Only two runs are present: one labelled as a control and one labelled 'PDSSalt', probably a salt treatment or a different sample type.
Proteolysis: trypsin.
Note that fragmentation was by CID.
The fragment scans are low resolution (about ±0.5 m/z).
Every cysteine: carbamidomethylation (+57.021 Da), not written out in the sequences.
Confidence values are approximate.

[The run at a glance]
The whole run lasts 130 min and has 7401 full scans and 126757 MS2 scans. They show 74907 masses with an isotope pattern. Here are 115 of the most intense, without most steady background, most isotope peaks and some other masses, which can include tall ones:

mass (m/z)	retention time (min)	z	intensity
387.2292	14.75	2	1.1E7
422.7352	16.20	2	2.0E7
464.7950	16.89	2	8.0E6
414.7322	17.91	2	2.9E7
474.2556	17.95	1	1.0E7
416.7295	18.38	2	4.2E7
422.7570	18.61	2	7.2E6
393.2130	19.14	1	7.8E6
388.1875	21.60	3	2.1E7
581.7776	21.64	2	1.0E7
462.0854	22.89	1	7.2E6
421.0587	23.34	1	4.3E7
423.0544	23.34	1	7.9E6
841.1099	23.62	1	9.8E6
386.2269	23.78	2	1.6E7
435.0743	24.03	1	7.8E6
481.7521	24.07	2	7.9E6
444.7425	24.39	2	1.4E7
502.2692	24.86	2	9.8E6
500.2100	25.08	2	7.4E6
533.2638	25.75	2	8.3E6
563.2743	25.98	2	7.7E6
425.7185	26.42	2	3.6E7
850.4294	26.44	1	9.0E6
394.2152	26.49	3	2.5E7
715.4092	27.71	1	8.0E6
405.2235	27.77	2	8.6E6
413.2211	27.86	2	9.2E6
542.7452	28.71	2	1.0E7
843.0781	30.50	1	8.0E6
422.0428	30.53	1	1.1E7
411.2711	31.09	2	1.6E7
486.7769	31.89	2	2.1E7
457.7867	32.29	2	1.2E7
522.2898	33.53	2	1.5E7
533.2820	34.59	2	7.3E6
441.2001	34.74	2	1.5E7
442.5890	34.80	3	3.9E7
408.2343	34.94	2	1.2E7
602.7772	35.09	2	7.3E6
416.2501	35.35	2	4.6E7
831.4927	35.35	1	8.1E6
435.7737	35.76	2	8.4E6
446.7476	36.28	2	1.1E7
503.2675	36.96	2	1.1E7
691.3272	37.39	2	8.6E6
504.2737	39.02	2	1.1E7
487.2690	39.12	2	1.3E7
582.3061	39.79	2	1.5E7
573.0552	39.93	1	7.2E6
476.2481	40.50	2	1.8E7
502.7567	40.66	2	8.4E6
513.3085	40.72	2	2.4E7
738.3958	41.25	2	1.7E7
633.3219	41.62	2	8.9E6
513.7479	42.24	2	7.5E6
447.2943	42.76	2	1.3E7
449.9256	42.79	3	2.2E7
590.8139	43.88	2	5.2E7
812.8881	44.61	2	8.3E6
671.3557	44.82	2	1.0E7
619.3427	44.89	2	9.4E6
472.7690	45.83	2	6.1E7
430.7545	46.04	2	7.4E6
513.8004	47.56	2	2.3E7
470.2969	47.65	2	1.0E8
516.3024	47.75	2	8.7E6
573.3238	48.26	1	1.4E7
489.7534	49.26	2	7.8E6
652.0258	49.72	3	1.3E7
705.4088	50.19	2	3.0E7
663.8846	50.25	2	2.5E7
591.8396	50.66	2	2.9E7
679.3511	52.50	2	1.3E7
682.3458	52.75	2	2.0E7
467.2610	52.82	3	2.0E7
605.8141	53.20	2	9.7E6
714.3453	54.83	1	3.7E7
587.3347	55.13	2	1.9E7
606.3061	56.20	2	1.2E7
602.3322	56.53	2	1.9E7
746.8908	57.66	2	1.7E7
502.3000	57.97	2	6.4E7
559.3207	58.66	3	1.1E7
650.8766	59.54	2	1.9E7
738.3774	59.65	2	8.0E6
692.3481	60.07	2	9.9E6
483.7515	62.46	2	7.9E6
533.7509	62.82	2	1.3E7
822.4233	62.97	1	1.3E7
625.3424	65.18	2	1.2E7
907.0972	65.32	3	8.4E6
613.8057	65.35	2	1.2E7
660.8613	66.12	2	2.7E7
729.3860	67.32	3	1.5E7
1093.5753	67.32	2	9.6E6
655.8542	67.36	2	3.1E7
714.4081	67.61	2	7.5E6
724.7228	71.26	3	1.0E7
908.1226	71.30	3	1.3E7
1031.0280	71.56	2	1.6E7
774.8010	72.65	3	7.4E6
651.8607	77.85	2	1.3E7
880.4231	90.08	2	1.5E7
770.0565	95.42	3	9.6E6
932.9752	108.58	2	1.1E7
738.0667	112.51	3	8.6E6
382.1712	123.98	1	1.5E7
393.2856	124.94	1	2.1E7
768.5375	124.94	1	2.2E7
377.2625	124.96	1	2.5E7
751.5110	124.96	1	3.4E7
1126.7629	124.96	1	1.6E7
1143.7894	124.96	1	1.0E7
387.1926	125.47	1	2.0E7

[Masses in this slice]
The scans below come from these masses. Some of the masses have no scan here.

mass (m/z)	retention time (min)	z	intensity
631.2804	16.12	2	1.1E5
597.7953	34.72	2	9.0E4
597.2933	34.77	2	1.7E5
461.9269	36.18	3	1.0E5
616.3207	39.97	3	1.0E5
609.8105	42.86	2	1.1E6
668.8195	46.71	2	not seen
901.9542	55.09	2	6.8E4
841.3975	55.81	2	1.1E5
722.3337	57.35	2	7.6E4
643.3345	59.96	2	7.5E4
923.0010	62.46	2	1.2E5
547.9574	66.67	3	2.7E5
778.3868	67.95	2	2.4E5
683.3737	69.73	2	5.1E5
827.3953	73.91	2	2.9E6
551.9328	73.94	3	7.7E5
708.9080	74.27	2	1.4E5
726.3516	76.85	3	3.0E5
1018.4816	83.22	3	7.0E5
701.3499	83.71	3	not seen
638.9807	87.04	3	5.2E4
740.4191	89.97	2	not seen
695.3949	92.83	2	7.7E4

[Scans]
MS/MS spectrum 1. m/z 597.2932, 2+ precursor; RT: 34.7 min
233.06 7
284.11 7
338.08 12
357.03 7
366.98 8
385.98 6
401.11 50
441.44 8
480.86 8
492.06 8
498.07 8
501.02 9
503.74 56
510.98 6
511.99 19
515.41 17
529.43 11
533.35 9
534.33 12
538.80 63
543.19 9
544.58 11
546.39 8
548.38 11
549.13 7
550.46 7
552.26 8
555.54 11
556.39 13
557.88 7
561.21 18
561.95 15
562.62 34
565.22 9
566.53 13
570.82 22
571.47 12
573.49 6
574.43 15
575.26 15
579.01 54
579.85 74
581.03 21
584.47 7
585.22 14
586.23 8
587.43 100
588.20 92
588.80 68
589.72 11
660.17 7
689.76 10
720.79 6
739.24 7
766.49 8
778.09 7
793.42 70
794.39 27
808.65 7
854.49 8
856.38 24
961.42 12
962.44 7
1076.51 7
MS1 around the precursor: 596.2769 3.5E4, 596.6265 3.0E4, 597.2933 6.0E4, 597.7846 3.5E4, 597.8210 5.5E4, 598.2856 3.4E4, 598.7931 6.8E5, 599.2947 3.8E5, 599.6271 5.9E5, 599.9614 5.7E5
Candidate: HTVPVDGSPADV, probability 0.90
Explained peaks:
mz,ion
233.06,y(2)
338.08,b(3)
401.11,y(4)
534.33,b(5)
538.80,b(11)^2
660.17,y(7)
793.42,b(8)
794.39,b(8)+i
856.38,y(9)
961.42,b(10)
962.44,b(10)+i
1076.51,b(11)

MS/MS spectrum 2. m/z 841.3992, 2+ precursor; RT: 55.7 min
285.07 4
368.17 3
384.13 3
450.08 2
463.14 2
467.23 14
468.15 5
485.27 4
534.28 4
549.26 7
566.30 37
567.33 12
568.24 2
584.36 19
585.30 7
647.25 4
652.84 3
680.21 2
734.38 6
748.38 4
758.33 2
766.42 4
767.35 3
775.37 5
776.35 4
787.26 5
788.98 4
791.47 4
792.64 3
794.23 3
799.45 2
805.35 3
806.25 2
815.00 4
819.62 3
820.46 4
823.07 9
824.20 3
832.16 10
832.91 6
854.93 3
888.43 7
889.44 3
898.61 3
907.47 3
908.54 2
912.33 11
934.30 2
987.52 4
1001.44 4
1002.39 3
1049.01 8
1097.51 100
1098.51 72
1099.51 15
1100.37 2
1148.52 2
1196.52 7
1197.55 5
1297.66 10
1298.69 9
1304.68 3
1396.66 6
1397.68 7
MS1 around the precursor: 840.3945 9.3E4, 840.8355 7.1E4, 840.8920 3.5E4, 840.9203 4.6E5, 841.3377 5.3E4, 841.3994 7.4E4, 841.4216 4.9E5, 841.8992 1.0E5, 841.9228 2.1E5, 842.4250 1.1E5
Candidate: FSSDEEVIQLANDSK, probability 0.99
Explained peaks:
mz,ion
463.14,y(4)
534.28,y(5)
566.30,b(5)
567.33,b(5)+i
647.25,y(6)
758.33,y(7)-NH3
775.37,y(7)
794.23,b(7)
832.16,p-H2O^2
888.43,y(8)
907.47,b(8)
987.52,y(9)
1148.52,b(10)

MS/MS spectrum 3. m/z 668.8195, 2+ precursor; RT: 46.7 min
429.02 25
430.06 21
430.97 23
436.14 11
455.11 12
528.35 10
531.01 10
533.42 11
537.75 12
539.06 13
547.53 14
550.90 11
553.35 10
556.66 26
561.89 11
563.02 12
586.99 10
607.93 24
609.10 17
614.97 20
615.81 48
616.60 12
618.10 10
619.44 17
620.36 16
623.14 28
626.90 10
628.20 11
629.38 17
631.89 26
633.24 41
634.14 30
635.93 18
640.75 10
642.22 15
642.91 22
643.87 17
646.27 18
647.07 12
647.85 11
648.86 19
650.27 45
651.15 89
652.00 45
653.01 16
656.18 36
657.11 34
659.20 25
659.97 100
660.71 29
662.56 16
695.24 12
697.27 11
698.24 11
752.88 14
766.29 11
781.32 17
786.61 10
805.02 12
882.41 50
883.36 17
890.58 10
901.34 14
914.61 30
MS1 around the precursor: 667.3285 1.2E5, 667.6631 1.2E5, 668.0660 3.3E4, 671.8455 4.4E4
Candidate: SPNGVTMVDFNR, probability 0.90
Explained peaks:
mz,ion
436.14,y(3)
455.11,b(5)
650.27,y(5)
659.97,p-H2O^2
781.32,y(6)
882.41,y(7)
901.34,b(9)

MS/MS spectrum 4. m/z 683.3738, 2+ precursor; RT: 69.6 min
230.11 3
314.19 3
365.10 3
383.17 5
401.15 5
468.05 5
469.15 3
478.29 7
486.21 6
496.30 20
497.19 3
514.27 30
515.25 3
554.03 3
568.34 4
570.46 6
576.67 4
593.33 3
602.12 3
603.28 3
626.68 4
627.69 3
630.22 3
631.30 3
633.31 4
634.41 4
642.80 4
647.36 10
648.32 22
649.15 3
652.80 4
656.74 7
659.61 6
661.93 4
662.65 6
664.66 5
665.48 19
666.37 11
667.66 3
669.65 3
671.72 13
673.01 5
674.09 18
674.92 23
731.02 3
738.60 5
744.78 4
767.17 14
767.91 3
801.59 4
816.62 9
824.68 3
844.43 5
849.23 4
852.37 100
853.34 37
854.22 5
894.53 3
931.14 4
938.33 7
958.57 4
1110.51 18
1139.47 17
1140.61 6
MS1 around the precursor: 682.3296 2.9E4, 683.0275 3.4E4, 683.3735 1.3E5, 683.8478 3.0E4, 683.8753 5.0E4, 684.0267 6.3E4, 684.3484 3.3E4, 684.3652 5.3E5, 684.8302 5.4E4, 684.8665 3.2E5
Candidate: LLSSIPEFAGFGK, probability 0.99
Explained peaks:
mz,ion
314.19,b(3)
383.17,b(4)-H2O
401.15,b(4)
486.21,a(5)
496.30,b(5)-H2O
497.19,b(5)-H2O+i
514.27,b(5)
515.25,b(5)+i
593.33,b(6)-H2O
674.09,p-H2O^2
852.37,y(8)
853.34,y(8)+i
958.57,b(9)
1139.47,y(11)
1140.61,y(11)+i

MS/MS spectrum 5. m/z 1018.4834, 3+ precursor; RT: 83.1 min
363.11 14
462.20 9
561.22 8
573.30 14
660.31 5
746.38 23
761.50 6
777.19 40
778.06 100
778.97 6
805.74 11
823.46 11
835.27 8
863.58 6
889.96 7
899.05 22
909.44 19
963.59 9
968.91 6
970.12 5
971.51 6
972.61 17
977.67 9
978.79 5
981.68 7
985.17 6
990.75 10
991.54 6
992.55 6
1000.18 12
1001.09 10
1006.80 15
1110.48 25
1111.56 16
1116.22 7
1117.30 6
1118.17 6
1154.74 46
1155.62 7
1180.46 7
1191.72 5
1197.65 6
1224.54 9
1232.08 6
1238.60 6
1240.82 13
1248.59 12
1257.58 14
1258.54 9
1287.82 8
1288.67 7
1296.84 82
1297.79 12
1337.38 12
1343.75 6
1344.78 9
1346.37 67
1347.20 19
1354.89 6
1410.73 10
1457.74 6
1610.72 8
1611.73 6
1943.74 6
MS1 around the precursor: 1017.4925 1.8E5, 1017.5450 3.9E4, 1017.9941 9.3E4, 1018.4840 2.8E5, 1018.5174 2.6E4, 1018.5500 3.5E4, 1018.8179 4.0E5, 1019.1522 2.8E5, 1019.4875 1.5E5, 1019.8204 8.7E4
Candidate: VFVGGISYGTDDQSLADAFSNYGQVVESK, probability 0.99
Explained peaks:
mz,ion
363.11,y(3)
462.20,y(4)
561.22,y(5)
573.30,b(6)
660.31,b(7)
746.38,y(7)
761.50,b(15)-H2O^2
823.46,b(8)
863.58,b(17)^2
889.96,b(18)-H2O^2
899.05,b(18)^2
909.44,y(8)
963.59,b(19)-H2O^2 or b(10)-H2O
972.61,b(19)^2
1110.48,y(10)
1111.56,y(10)+i
1116.22,y(21)^2
1154.74,b(22)^2
1197.65,y(22)^2
1232.08,y(23)-H2O^2
1240.82,y(23)^2
1257.58,y(11)
1258.54,y(11)+i
1287.82,b(25)-H2O^2
1296.84,b(25)^2
1337.38,b(26)-H2O^2
1346.37,b(26)^2
1354.89,y(26)^2
1410.73,b(27)^2
1610.72,b(16)
1611.73,b(16)+i
1943.74,b(19)

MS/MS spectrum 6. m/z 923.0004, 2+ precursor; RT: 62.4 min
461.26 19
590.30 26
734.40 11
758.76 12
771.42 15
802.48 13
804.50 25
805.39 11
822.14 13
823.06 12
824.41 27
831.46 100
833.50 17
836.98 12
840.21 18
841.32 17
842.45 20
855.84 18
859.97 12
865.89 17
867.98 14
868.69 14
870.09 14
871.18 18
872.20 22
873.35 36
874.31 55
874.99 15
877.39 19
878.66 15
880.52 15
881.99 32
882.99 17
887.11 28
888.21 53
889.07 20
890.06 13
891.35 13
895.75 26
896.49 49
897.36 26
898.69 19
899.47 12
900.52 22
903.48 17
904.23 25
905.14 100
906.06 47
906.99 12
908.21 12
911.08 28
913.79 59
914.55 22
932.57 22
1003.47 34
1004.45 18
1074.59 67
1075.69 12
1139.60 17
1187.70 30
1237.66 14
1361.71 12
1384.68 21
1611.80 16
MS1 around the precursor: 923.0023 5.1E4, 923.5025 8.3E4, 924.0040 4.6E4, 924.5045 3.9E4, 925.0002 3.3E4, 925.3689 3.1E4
Candidate: VAALESSIAAQTLELNSK, probability 0.99
Explained peaks:
mz,ion
461.26,y(4)
590.30,y(5)
771.42,b(8)
802.48,y(15)^2
804.50,y(7)
805.39,y(7)+i
824.41,b(9)-H2O
842.45,b(9)
873.35,y(17)^2
913.79,p-H2O^2
932.57,y(8)
1003.47,y(9)
1004.45,y(9)+i
1074.59,y(10)
1075.69,y(10)+i
1187.70,y(11)
1237.66,b(13)-H2O
1361.71,y(13)
1384.68,b(14)
1611.80,b(16)

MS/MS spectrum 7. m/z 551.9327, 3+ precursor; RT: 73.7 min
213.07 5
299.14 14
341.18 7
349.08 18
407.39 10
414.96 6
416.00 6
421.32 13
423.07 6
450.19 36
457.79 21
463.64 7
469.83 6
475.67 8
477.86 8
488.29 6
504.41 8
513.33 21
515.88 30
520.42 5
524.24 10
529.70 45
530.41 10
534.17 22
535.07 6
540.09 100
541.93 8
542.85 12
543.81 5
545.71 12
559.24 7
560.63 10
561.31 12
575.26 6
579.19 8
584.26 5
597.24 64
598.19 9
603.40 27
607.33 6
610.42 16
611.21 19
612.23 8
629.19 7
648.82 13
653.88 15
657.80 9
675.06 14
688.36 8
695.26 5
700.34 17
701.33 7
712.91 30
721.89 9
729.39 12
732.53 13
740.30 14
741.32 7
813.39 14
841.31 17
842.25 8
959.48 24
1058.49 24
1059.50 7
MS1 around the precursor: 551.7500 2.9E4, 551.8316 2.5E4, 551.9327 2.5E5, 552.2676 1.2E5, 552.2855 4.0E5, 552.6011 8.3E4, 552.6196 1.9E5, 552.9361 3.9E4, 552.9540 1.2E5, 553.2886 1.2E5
Candidate: DGDEVLALTESTFEK, probability 0.99
Explained peaks:
mz,ion
407.39,b(8)^2
421.32,y(7)^2
423.07,y(3)
457.79,b(9)^2
477.86,y(8)^2
513.33,y(9)^2 or b(10)-H2O^2
524.24,y(4)
607.33,b(12)-H2O^2
610.42,y(11)-H2O^2
611.21,y(5)
612.23,y(5)+i
629.19,b(6)
700.34,b(7)
701.33,b(7)+i
740.30,y(6)
813.39,b(8)
841.31,y(7)
842.25,y(7)+i

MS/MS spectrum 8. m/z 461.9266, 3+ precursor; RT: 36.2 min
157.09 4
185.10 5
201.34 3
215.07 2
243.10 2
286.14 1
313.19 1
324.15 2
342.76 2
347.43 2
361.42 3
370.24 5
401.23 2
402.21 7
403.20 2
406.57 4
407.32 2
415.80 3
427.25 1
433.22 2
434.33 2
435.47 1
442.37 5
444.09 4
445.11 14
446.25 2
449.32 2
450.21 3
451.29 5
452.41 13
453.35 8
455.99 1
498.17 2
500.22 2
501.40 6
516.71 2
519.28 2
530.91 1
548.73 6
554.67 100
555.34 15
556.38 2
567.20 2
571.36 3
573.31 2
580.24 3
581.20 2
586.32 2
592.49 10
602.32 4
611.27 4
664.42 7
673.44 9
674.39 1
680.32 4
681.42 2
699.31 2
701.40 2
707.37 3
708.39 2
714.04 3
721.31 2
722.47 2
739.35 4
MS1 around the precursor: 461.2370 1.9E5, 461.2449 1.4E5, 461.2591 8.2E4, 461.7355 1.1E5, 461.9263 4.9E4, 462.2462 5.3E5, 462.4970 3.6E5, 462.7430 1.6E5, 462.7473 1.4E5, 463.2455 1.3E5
Candidate: KAEEQLLAVEPR with an M+1 precursor, probability 0.95
Explained peaks:
mz,ion
442.37,b(8)^2
500.22,y(4)
571.36,y(5)
592.49,y(10)^2

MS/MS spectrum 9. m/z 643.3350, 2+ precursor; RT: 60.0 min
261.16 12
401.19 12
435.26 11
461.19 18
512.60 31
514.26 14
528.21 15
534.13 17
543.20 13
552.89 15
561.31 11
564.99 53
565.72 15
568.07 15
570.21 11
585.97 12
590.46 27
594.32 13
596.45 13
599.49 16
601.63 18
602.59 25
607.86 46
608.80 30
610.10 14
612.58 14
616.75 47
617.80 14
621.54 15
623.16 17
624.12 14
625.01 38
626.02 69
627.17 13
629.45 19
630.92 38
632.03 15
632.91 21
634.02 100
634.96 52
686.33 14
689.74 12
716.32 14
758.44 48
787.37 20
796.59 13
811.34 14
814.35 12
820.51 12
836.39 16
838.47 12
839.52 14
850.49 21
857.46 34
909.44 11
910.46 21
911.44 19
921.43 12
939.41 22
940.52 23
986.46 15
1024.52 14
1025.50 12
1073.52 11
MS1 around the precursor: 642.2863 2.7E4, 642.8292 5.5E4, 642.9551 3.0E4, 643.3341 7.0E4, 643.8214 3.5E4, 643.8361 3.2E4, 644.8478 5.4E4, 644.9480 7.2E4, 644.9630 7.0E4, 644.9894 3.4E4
Candidate: SPDEVEDIILR, probability 0.99
Explained peaks:
mz,ion
401.19,y(3) or a(4)
514.26,y(4)
528.21,b(5)
629.45,y(5)
634.02,p-H2O^2
758.44,y(6)
839.52,y(7)-H2O
857.46,y(7)
986.46,y(8)

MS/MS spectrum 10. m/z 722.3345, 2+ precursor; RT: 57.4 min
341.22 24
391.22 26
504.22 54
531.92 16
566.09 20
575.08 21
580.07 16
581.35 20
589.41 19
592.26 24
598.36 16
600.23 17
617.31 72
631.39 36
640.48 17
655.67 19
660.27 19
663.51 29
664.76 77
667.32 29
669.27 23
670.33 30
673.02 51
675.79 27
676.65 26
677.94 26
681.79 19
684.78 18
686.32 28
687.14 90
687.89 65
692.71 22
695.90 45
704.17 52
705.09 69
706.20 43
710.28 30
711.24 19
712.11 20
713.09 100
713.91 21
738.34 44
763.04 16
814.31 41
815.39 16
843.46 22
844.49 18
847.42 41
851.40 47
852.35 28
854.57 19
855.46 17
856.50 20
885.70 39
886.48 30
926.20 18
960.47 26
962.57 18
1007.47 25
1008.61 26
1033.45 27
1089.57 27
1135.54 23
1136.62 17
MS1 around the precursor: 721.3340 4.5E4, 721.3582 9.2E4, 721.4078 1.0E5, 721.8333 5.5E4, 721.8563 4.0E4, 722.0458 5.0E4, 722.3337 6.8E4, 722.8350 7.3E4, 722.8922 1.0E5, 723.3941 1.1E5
Candidate: FCQGVLATMEMR with an M+1 precursor, probability 0.99
Explained peaks:
mz,ion
504.22,y(9)^2
566.09,y(4)
575.08,b(5)-NH3
592.26,b(5)
667.32,y(5)
713.09,p-H2O^2
738.34,y(6)
851.40,y(7)
852.35,y(7)+i
1007.47,y(9)
1008.61,b(9)
1135.54,y(10)
1136.62,y(10)+i

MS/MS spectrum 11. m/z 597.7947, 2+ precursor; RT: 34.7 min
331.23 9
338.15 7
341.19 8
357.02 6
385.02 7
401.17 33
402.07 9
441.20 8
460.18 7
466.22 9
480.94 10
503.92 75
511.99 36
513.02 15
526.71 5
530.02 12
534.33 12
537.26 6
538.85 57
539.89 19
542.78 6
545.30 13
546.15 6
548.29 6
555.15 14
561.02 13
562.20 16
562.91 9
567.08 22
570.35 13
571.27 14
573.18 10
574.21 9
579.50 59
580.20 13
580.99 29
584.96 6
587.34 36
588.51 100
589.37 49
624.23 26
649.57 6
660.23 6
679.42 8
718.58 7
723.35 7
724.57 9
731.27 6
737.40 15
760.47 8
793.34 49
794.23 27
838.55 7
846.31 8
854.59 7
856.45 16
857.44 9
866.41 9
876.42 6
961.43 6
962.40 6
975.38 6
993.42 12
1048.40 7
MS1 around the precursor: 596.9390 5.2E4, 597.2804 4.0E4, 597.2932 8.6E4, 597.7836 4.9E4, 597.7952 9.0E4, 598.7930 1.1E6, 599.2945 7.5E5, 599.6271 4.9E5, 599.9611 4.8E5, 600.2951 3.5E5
Candidate: HTVPVDGSPADV with an M+1 precursor, probability 0.99
Explained peaks:
mz,ion
338.15,b(3)
401.17,y(4)
402.07,y(4)+i
534.33,b(5)
538.85,b(11)^2
545.30,y(6)
546.15,y(6)+i
588.51,p-H2O^2
660.23,y(7)
793.34,b(8)
794.23,b(8)+i
838.55,y(9)-H2O
856.45,y(9)
857.44,y(9)+i
961.43,b(10)

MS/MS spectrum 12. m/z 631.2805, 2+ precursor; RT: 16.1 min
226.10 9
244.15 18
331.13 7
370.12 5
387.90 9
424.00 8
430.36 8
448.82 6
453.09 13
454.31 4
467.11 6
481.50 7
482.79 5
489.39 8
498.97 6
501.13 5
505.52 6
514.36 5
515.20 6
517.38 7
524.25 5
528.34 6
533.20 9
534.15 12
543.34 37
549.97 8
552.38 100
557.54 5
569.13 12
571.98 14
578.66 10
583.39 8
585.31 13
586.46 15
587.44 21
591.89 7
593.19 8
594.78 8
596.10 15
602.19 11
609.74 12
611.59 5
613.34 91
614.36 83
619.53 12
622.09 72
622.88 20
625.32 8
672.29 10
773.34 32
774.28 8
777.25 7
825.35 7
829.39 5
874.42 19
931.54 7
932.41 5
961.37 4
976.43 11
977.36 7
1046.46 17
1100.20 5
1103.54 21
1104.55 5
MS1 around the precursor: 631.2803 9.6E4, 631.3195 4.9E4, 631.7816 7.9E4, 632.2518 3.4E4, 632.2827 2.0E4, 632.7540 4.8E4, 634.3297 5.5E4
Candidate: SAGN[Deamidated]GTTSTSYSK, probability 0.98
Explained peaks:
mz,ion
331.13,b(4)
370.12,b(5)-H2O
543.34,y(11)-H2O^2
552.38,y(11)^2
585.31,y(5)
622.09,p-H2O^2
672.29,y(6)
773.34,y(7)
774.28,y(7)+i
874.42,y(8)
931.54,y(9)
1046.46,y(10)
1103.54,y(11)
1104.55,y(11)+i

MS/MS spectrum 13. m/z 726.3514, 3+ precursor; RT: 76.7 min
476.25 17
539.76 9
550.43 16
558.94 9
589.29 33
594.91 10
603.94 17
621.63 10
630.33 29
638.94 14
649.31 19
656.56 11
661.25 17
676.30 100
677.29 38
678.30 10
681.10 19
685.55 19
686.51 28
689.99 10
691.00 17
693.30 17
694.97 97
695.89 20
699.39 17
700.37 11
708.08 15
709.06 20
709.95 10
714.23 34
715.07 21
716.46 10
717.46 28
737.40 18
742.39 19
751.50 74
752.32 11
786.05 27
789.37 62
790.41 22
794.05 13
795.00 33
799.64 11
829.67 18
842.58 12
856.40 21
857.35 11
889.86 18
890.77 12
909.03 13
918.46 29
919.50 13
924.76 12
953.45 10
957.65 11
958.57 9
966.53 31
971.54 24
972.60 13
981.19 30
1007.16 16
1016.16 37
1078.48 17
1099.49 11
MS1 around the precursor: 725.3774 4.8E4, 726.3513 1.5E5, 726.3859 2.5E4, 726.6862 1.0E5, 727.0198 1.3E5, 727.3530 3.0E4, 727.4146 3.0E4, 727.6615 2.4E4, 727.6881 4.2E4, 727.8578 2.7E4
Candidate: TDIIHYLDQCELSLDDVK, probability 0.99
Explained peaks:
mz,ion
476.25,y(4)
539.76,y(9)^2
550.43,b(9)^2
589.29,y(5)
603.94,y(10)^2
630.33,b(10)^2
661.25,y(11)^2
676.30,y(6)
677.29,y(6)+i
694.97,b(11)^2
751.50,b(12)^2
789.37,y(7)
790.41,y(7)+i
795.00,b(13)^2
799.64,y(13)^2
856.40,b(7)
857.35,b(7)+i
909.03,b(15)^2
918.46,y(8)
919.50,y(8)+i
953.45,b(8)-H2O
966.53,b(16)^2
971.54,b(8)
972.60,b(8)+i
981.19,y(16)^2
1016.16,b(17)^2
1078.48,y(9)
1099.49,b(9)

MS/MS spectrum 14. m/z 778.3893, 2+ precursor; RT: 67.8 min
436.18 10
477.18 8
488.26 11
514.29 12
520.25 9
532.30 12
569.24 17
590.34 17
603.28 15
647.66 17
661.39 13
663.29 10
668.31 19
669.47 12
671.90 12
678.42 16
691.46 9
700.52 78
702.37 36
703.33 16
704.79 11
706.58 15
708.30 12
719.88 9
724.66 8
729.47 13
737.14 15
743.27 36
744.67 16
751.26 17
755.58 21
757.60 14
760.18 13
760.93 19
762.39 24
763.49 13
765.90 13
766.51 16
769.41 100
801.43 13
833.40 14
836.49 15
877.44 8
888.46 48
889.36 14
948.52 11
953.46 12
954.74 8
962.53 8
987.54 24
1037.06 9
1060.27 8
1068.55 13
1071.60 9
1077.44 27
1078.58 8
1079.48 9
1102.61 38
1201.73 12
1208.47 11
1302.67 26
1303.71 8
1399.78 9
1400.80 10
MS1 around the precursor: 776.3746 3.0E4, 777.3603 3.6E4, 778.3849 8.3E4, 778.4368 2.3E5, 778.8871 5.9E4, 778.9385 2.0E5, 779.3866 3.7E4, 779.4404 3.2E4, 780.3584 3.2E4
Candidate: ISFMDEATAITAASK, probability 0.99
Explained peaks:
mz,ion
477.18,y(5)
590.34,y(6)
661.39,y(7)
678.42,y(13)^2
762.39,y(8)
763.49,y(8)+i
769.41,p-H2O^2
833.40,y(9)
877.44,b(8)-H2O
948.52,b(9)-H2O
962.53,y(10)
1060.27,y(11)-NH3
1077.44,y(11)
1078.58,y(11)+i
1079.48,b(10)
1208.47,y(12)

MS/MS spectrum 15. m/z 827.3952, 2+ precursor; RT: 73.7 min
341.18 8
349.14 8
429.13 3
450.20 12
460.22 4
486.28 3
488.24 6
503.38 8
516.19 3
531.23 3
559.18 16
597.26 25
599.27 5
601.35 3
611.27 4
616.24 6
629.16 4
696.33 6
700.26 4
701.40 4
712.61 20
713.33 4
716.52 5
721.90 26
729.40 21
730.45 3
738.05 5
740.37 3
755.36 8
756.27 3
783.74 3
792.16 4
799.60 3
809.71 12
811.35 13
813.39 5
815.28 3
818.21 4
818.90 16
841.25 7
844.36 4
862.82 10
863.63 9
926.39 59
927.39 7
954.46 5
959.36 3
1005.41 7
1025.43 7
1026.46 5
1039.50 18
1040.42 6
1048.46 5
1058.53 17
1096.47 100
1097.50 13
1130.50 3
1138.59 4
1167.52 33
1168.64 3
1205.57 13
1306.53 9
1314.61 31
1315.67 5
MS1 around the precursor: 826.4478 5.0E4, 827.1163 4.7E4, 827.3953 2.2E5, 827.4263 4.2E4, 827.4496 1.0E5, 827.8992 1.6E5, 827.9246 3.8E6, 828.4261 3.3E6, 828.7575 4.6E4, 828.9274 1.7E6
The same neutral mass as scan 7, in a different charge state and at about the same time. Shared peaks include scan 7's b(6), b(7), b(8), y(6) and y(7).
Candidate: DGDEVLALTESTFEK, probability 0.90
Explained peaks:
mz,ion
488.24,a(5)
516.19,b(5)
601.35,a(6)
629.16,b(6)
700.26,b(7)
740.37,y(6)
813.39,b(8)
841.25,y(7)
954.46,y(8)
1130.50,b(11)
1138.59,y(10)

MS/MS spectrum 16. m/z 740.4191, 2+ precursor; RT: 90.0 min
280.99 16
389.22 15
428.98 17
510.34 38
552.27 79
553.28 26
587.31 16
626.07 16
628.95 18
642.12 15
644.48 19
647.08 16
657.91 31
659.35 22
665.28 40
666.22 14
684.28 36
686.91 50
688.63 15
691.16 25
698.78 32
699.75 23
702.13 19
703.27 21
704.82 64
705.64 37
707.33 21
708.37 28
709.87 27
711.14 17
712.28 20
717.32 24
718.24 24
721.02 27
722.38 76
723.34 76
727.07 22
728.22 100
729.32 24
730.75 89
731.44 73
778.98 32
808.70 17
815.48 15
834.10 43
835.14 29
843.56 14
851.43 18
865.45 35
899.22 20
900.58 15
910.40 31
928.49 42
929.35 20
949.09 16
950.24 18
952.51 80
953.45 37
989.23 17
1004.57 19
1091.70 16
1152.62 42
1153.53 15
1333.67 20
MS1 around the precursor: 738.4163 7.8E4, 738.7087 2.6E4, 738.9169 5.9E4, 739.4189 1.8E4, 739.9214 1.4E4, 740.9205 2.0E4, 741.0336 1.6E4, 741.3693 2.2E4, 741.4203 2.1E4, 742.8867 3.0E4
Candidate: DLVSISSILYEIK, probability 0.99
Explained peaks:
mz,ion
389.22,y(3)
510.34,b(5)-H2O
552.27,y(4)
553.28,y(4)+i
587.31,a(6)
665.28,y(5)
666.22,y(5)+i
684.28,b(7)-H2O
731.44,p-H2O^2
815.48,b(8)
865.45,y(7)
928.49,b(9)
929.35,b(9)+i
952.51,y(8)
953.45,y(8)+i
1091.70,b(10)
1152.62,y(10)
1153.53,y(10)+i
1333.67,b(12)

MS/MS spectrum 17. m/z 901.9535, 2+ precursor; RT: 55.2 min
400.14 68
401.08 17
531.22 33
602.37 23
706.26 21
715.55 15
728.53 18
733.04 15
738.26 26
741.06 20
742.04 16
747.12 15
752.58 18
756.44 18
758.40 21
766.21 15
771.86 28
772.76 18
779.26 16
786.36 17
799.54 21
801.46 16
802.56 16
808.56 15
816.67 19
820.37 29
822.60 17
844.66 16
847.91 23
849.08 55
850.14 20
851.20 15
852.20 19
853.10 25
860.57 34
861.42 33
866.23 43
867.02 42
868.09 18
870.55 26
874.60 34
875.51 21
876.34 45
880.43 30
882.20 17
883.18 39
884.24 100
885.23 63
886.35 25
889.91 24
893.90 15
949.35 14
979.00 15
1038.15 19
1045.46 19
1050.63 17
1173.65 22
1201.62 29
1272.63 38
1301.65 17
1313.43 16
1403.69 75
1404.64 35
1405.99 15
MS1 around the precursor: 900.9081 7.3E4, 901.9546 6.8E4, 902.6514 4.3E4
Candidate: LFLQQQCSPVAMPQR, probability 0.99
Explained peaks:
mz,ion
400.14,y(3)
401.08,y(3)+i
531.22,y(4)
602.37,y(5) or a(5)
715.55,y(12)^2
758.40,b(6)
771.86,y(13)^2
1045.46,y(9)
1201.62,b(10)
1272.63,b(11)
1301.65,y(11)
1403.69,b(12)
1404.64,b(12)+i

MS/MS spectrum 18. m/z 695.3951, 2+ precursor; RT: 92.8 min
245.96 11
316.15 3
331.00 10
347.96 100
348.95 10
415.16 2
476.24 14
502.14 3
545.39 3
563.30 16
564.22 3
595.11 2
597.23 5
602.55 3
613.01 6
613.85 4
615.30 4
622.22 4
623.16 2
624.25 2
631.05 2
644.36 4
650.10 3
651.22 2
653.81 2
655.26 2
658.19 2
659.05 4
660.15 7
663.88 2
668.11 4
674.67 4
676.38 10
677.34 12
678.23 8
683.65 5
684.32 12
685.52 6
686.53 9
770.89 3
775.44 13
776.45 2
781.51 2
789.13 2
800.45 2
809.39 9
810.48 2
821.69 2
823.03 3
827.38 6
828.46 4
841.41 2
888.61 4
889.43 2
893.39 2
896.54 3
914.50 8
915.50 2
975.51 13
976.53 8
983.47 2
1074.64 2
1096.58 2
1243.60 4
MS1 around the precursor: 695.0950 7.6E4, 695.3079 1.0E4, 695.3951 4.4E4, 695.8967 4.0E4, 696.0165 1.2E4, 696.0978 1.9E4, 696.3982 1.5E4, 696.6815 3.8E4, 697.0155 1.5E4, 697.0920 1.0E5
Candidate: SDLVSIVLSSLEK, probability 0.99
Explained peaks:
mz,ion
316.15,b(3)
415.16,b(4)
476.24,y(4)
502.14,b(5)
563.30,y(5)
564.22,y(5)+i
597.23,b(6)-H2O
615.30,b(6)
676.38,y(6)
686.53,p-H2O^2
775.44,y(7)
776.45,y(7)+i
809.39,b(8)-H2O
810.48,b(8)-H2O+i
827.38,b(8)
828.46,b(8)+i
888.61,y(8)
889.43,y(8)+i
896.54,b(9)-H2O
914.50,b(9)
915.50,b(9)+i
975.51,y(9)
976.53,y(9)+i
983.47,b(10)-H2O
1074.64,y(10)
1096.58,b(11)-H2O
1243.60,b(12)

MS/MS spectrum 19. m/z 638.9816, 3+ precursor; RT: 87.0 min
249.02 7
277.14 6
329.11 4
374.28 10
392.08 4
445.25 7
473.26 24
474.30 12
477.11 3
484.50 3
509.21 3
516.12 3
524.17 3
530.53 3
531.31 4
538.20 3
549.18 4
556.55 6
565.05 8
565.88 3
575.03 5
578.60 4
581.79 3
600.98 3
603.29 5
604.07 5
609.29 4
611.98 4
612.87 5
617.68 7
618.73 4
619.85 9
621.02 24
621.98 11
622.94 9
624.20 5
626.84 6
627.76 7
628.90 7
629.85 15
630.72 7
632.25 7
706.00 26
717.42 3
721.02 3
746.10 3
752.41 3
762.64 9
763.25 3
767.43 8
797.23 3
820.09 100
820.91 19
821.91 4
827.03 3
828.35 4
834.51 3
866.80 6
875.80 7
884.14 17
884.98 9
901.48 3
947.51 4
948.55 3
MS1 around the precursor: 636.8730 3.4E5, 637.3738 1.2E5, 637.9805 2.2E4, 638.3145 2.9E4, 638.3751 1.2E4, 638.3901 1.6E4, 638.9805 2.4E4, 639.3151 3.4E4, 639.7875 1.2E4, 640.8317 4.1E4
Candidate: FEDIFDVDHFINYLK, probability 0.95
Explained peaks:
mz,ion
277.14,b(2)
374.28,b(3)-H2O
392.08,b(3)
706.00,y(11)^2
762.64,y(12)^2
767.43,b(6)
820.09,y(13)^2

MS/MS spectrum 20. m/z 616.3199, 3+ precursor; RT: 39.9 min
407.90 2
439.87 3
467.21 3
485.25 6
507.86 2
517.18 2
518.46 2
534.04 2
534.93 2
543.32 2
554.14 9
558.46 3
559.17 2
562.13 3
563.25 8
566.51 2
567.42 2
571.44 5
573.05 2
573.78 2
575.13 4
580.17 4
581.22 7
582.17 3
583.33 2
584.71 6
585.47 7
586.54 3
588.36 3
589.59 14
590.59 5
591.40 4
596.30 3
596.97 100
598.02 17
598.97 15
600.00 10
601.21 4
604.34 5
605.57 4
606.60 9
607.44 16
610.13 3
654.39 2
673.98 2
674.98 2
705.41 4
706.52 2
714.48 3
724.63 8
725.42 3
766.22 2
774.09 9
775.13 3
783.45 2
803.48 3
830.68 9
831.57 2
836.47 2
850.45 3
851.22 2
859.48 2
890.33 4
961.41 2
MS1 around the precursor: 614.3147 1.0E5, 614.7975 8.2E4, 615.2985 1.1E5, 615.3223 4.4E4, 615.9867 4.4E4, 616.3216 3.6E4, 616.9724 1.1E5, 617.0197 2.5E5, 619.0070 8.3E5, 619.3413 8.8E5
Candidate: GEIVTHAQNLEQELHK with an M+1 precursor, probability 0.99
Explained peaks:
mz,ion
554.14,y(14)^3
596.97,b(11)^2
673.98,y(11)^2
774.09,y(13)^2
783.45,y(6)
830.68,y(14)^2

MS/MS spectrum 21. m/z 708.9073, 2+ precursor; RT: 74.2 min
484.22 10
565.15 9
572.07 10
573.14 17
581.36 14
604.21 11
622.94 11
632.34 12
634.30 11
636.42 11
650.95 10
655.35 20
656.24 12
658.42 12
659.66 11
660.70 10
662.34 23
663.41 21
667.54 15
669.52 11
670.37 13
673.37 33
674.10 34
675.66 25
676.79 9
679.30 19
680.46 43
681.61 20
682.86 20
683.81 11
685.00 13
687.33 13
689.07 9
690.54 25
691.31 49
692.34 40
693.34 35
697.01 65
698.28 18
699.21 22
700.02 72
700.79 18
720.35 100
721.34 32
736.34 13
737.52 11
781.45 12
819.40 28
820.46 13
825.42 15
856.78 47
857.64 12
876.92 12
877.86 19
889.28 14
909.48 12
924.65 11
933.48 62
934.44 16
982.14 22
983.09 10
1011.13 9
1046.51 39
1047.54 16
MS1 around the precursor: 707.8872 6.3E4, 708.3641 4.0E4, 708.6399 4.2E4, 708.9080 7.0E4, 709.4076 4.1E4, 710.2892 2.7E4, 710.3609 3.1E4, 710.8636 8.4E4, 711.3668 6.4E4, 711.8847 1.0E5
Candidate: LGSILNVPESFLK, probability 0.90
Explained peaks:
mz,ion
484.22,b(5)
700.02,p-H2O^2
720.35,y(6)
721.34,y(6)+i
819.40,y(7)
820.46,y(7)+i
933.48,y(8)
934.44,y(8)+i
1046.51,y(9)
1047.54,y(9)+i

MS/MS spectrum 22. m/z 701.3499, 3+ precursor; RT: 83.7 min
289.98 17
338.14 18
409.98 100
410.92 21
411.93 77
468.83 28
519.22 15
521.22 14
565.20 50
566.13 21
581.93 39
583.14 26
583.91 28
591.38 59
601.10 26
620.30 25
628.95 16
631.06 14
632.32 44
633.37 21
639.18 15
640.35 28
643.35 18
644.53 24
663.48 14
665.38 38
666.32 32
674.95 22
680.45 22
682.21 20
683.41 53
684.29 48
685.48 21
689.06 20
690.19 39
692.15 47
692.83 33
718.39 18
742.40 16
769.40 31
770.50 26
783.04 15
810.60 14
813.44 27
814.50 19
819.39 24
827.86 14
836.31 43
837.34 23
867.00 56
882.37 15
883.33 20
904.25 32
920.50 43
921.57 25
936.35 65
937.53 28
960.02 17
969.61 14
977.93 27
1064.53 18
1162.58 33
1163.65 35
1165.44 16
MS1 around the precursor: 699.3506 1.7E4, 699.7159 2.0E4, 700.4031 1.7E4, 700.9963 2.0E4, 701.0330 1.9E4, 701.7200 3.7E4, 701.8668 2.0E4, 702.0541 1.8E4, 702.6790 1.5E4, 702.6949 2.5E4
Candidate: VMSETDFQNLPYLM[Oxidation]AVVK with an M+1 precursor, probability 0.40; alternatively anything else, probability 0.60
Explained peaks:
mz,ion
468.83,y(8)^2
827.86,y(14)^2
936.35,y(8) or y(16)^2
977.93,b(17)^2
1163.65,y(10)
1165.44,b(10)

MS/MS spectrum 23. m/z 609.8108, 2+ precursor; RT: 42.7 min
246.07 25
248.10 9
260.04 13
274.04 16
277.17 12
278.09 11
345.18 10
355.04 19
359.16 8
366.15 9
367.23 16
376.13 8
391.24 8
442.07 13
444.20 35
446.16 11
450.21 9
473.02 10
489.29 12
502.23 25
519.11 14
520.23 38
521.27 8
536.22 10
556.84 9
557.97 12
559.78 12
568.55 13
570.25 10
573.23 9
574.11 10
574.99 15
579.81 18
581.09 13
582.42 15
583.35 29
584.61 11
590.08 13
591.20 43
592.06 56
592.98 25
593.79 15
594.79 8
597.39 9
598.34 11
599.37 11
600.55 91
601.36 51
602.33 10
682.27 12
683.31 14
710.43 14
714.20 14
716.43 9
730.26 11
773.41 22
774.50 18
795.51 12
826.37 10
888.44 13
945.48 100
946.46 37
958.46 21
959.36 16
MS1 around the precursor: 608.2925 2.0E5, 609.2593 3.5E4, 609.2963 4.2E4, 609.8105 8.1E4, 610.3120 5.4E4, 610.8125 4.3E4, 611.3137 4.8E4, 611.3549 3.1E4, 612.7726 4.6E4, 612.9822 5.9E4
Candidate: CLGDGNLLQTK, probability 0.99
Explained peaks:
mz,ion
246.07,a(2)
248.10,y(2)
274.04,b(2)
359.16,y(3)-NH3 or y(6)^2
376.13,y(3)
446.16,b(4)
489.29,y(4)
600.55,p-H2O^2
716.43,y(6)
730.26,b(7)
773.41,y(7)
826.37,b(8)-NH3
888.44,y(8)
945.48,y(9)
946.46,y(9)+i

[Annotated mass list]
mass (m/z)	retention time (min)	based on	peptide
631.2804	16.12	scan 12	SAGN[Deamidated]GTTSTSYSK
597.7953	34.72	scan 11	HTVPVDGSPADV with an M+1 precursor
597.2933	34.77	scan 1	HTVPVDGSPADV
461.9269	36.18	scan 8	KAEEQLLAVEPR with an M+1 precursor
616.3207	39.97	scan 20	GEIVTHAQNLEQELHK with an M+1 precursor
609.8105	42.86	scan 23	CLGDGNLLQTK
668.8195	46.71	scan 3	SPNGVTMVDFNR
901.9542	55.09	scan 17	LFLQQQCSPVAMPQR
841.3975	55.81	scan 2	FSSDEEVIQLANDSK
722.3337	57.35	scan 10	FCQGVLATMEMR with an M+1 precursor
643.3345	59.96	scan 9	SPDEVEDIILR
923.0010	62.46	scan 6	VAALESSIAAQTLELNSK
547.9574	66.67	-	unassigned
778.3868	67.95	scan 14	ISFMDEATAITAASK
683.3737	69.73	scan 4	LLSSIPEFAGFGK
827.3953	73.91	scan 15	DGDEVLALTESTFEK
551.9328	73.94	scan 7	DGDEVLALTESTFEK
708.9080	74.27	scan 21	LGSILNVPESFLK
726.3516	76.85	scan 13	TDIIHYLDQCELSLDDVK
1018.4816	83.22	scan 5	VFVGGISYGTDDQSLADAFSNYGQVVESK
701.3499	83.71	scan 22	VMSETDFQNLPYLM[Oxidation]AVVK with an M+1 precursor (only a guess)
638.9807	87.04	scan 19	FEDIFDVDHFINYLK
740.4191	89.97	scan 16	DLVSISSILYEIK
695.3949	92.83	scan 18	SDLVSIVLSSLEK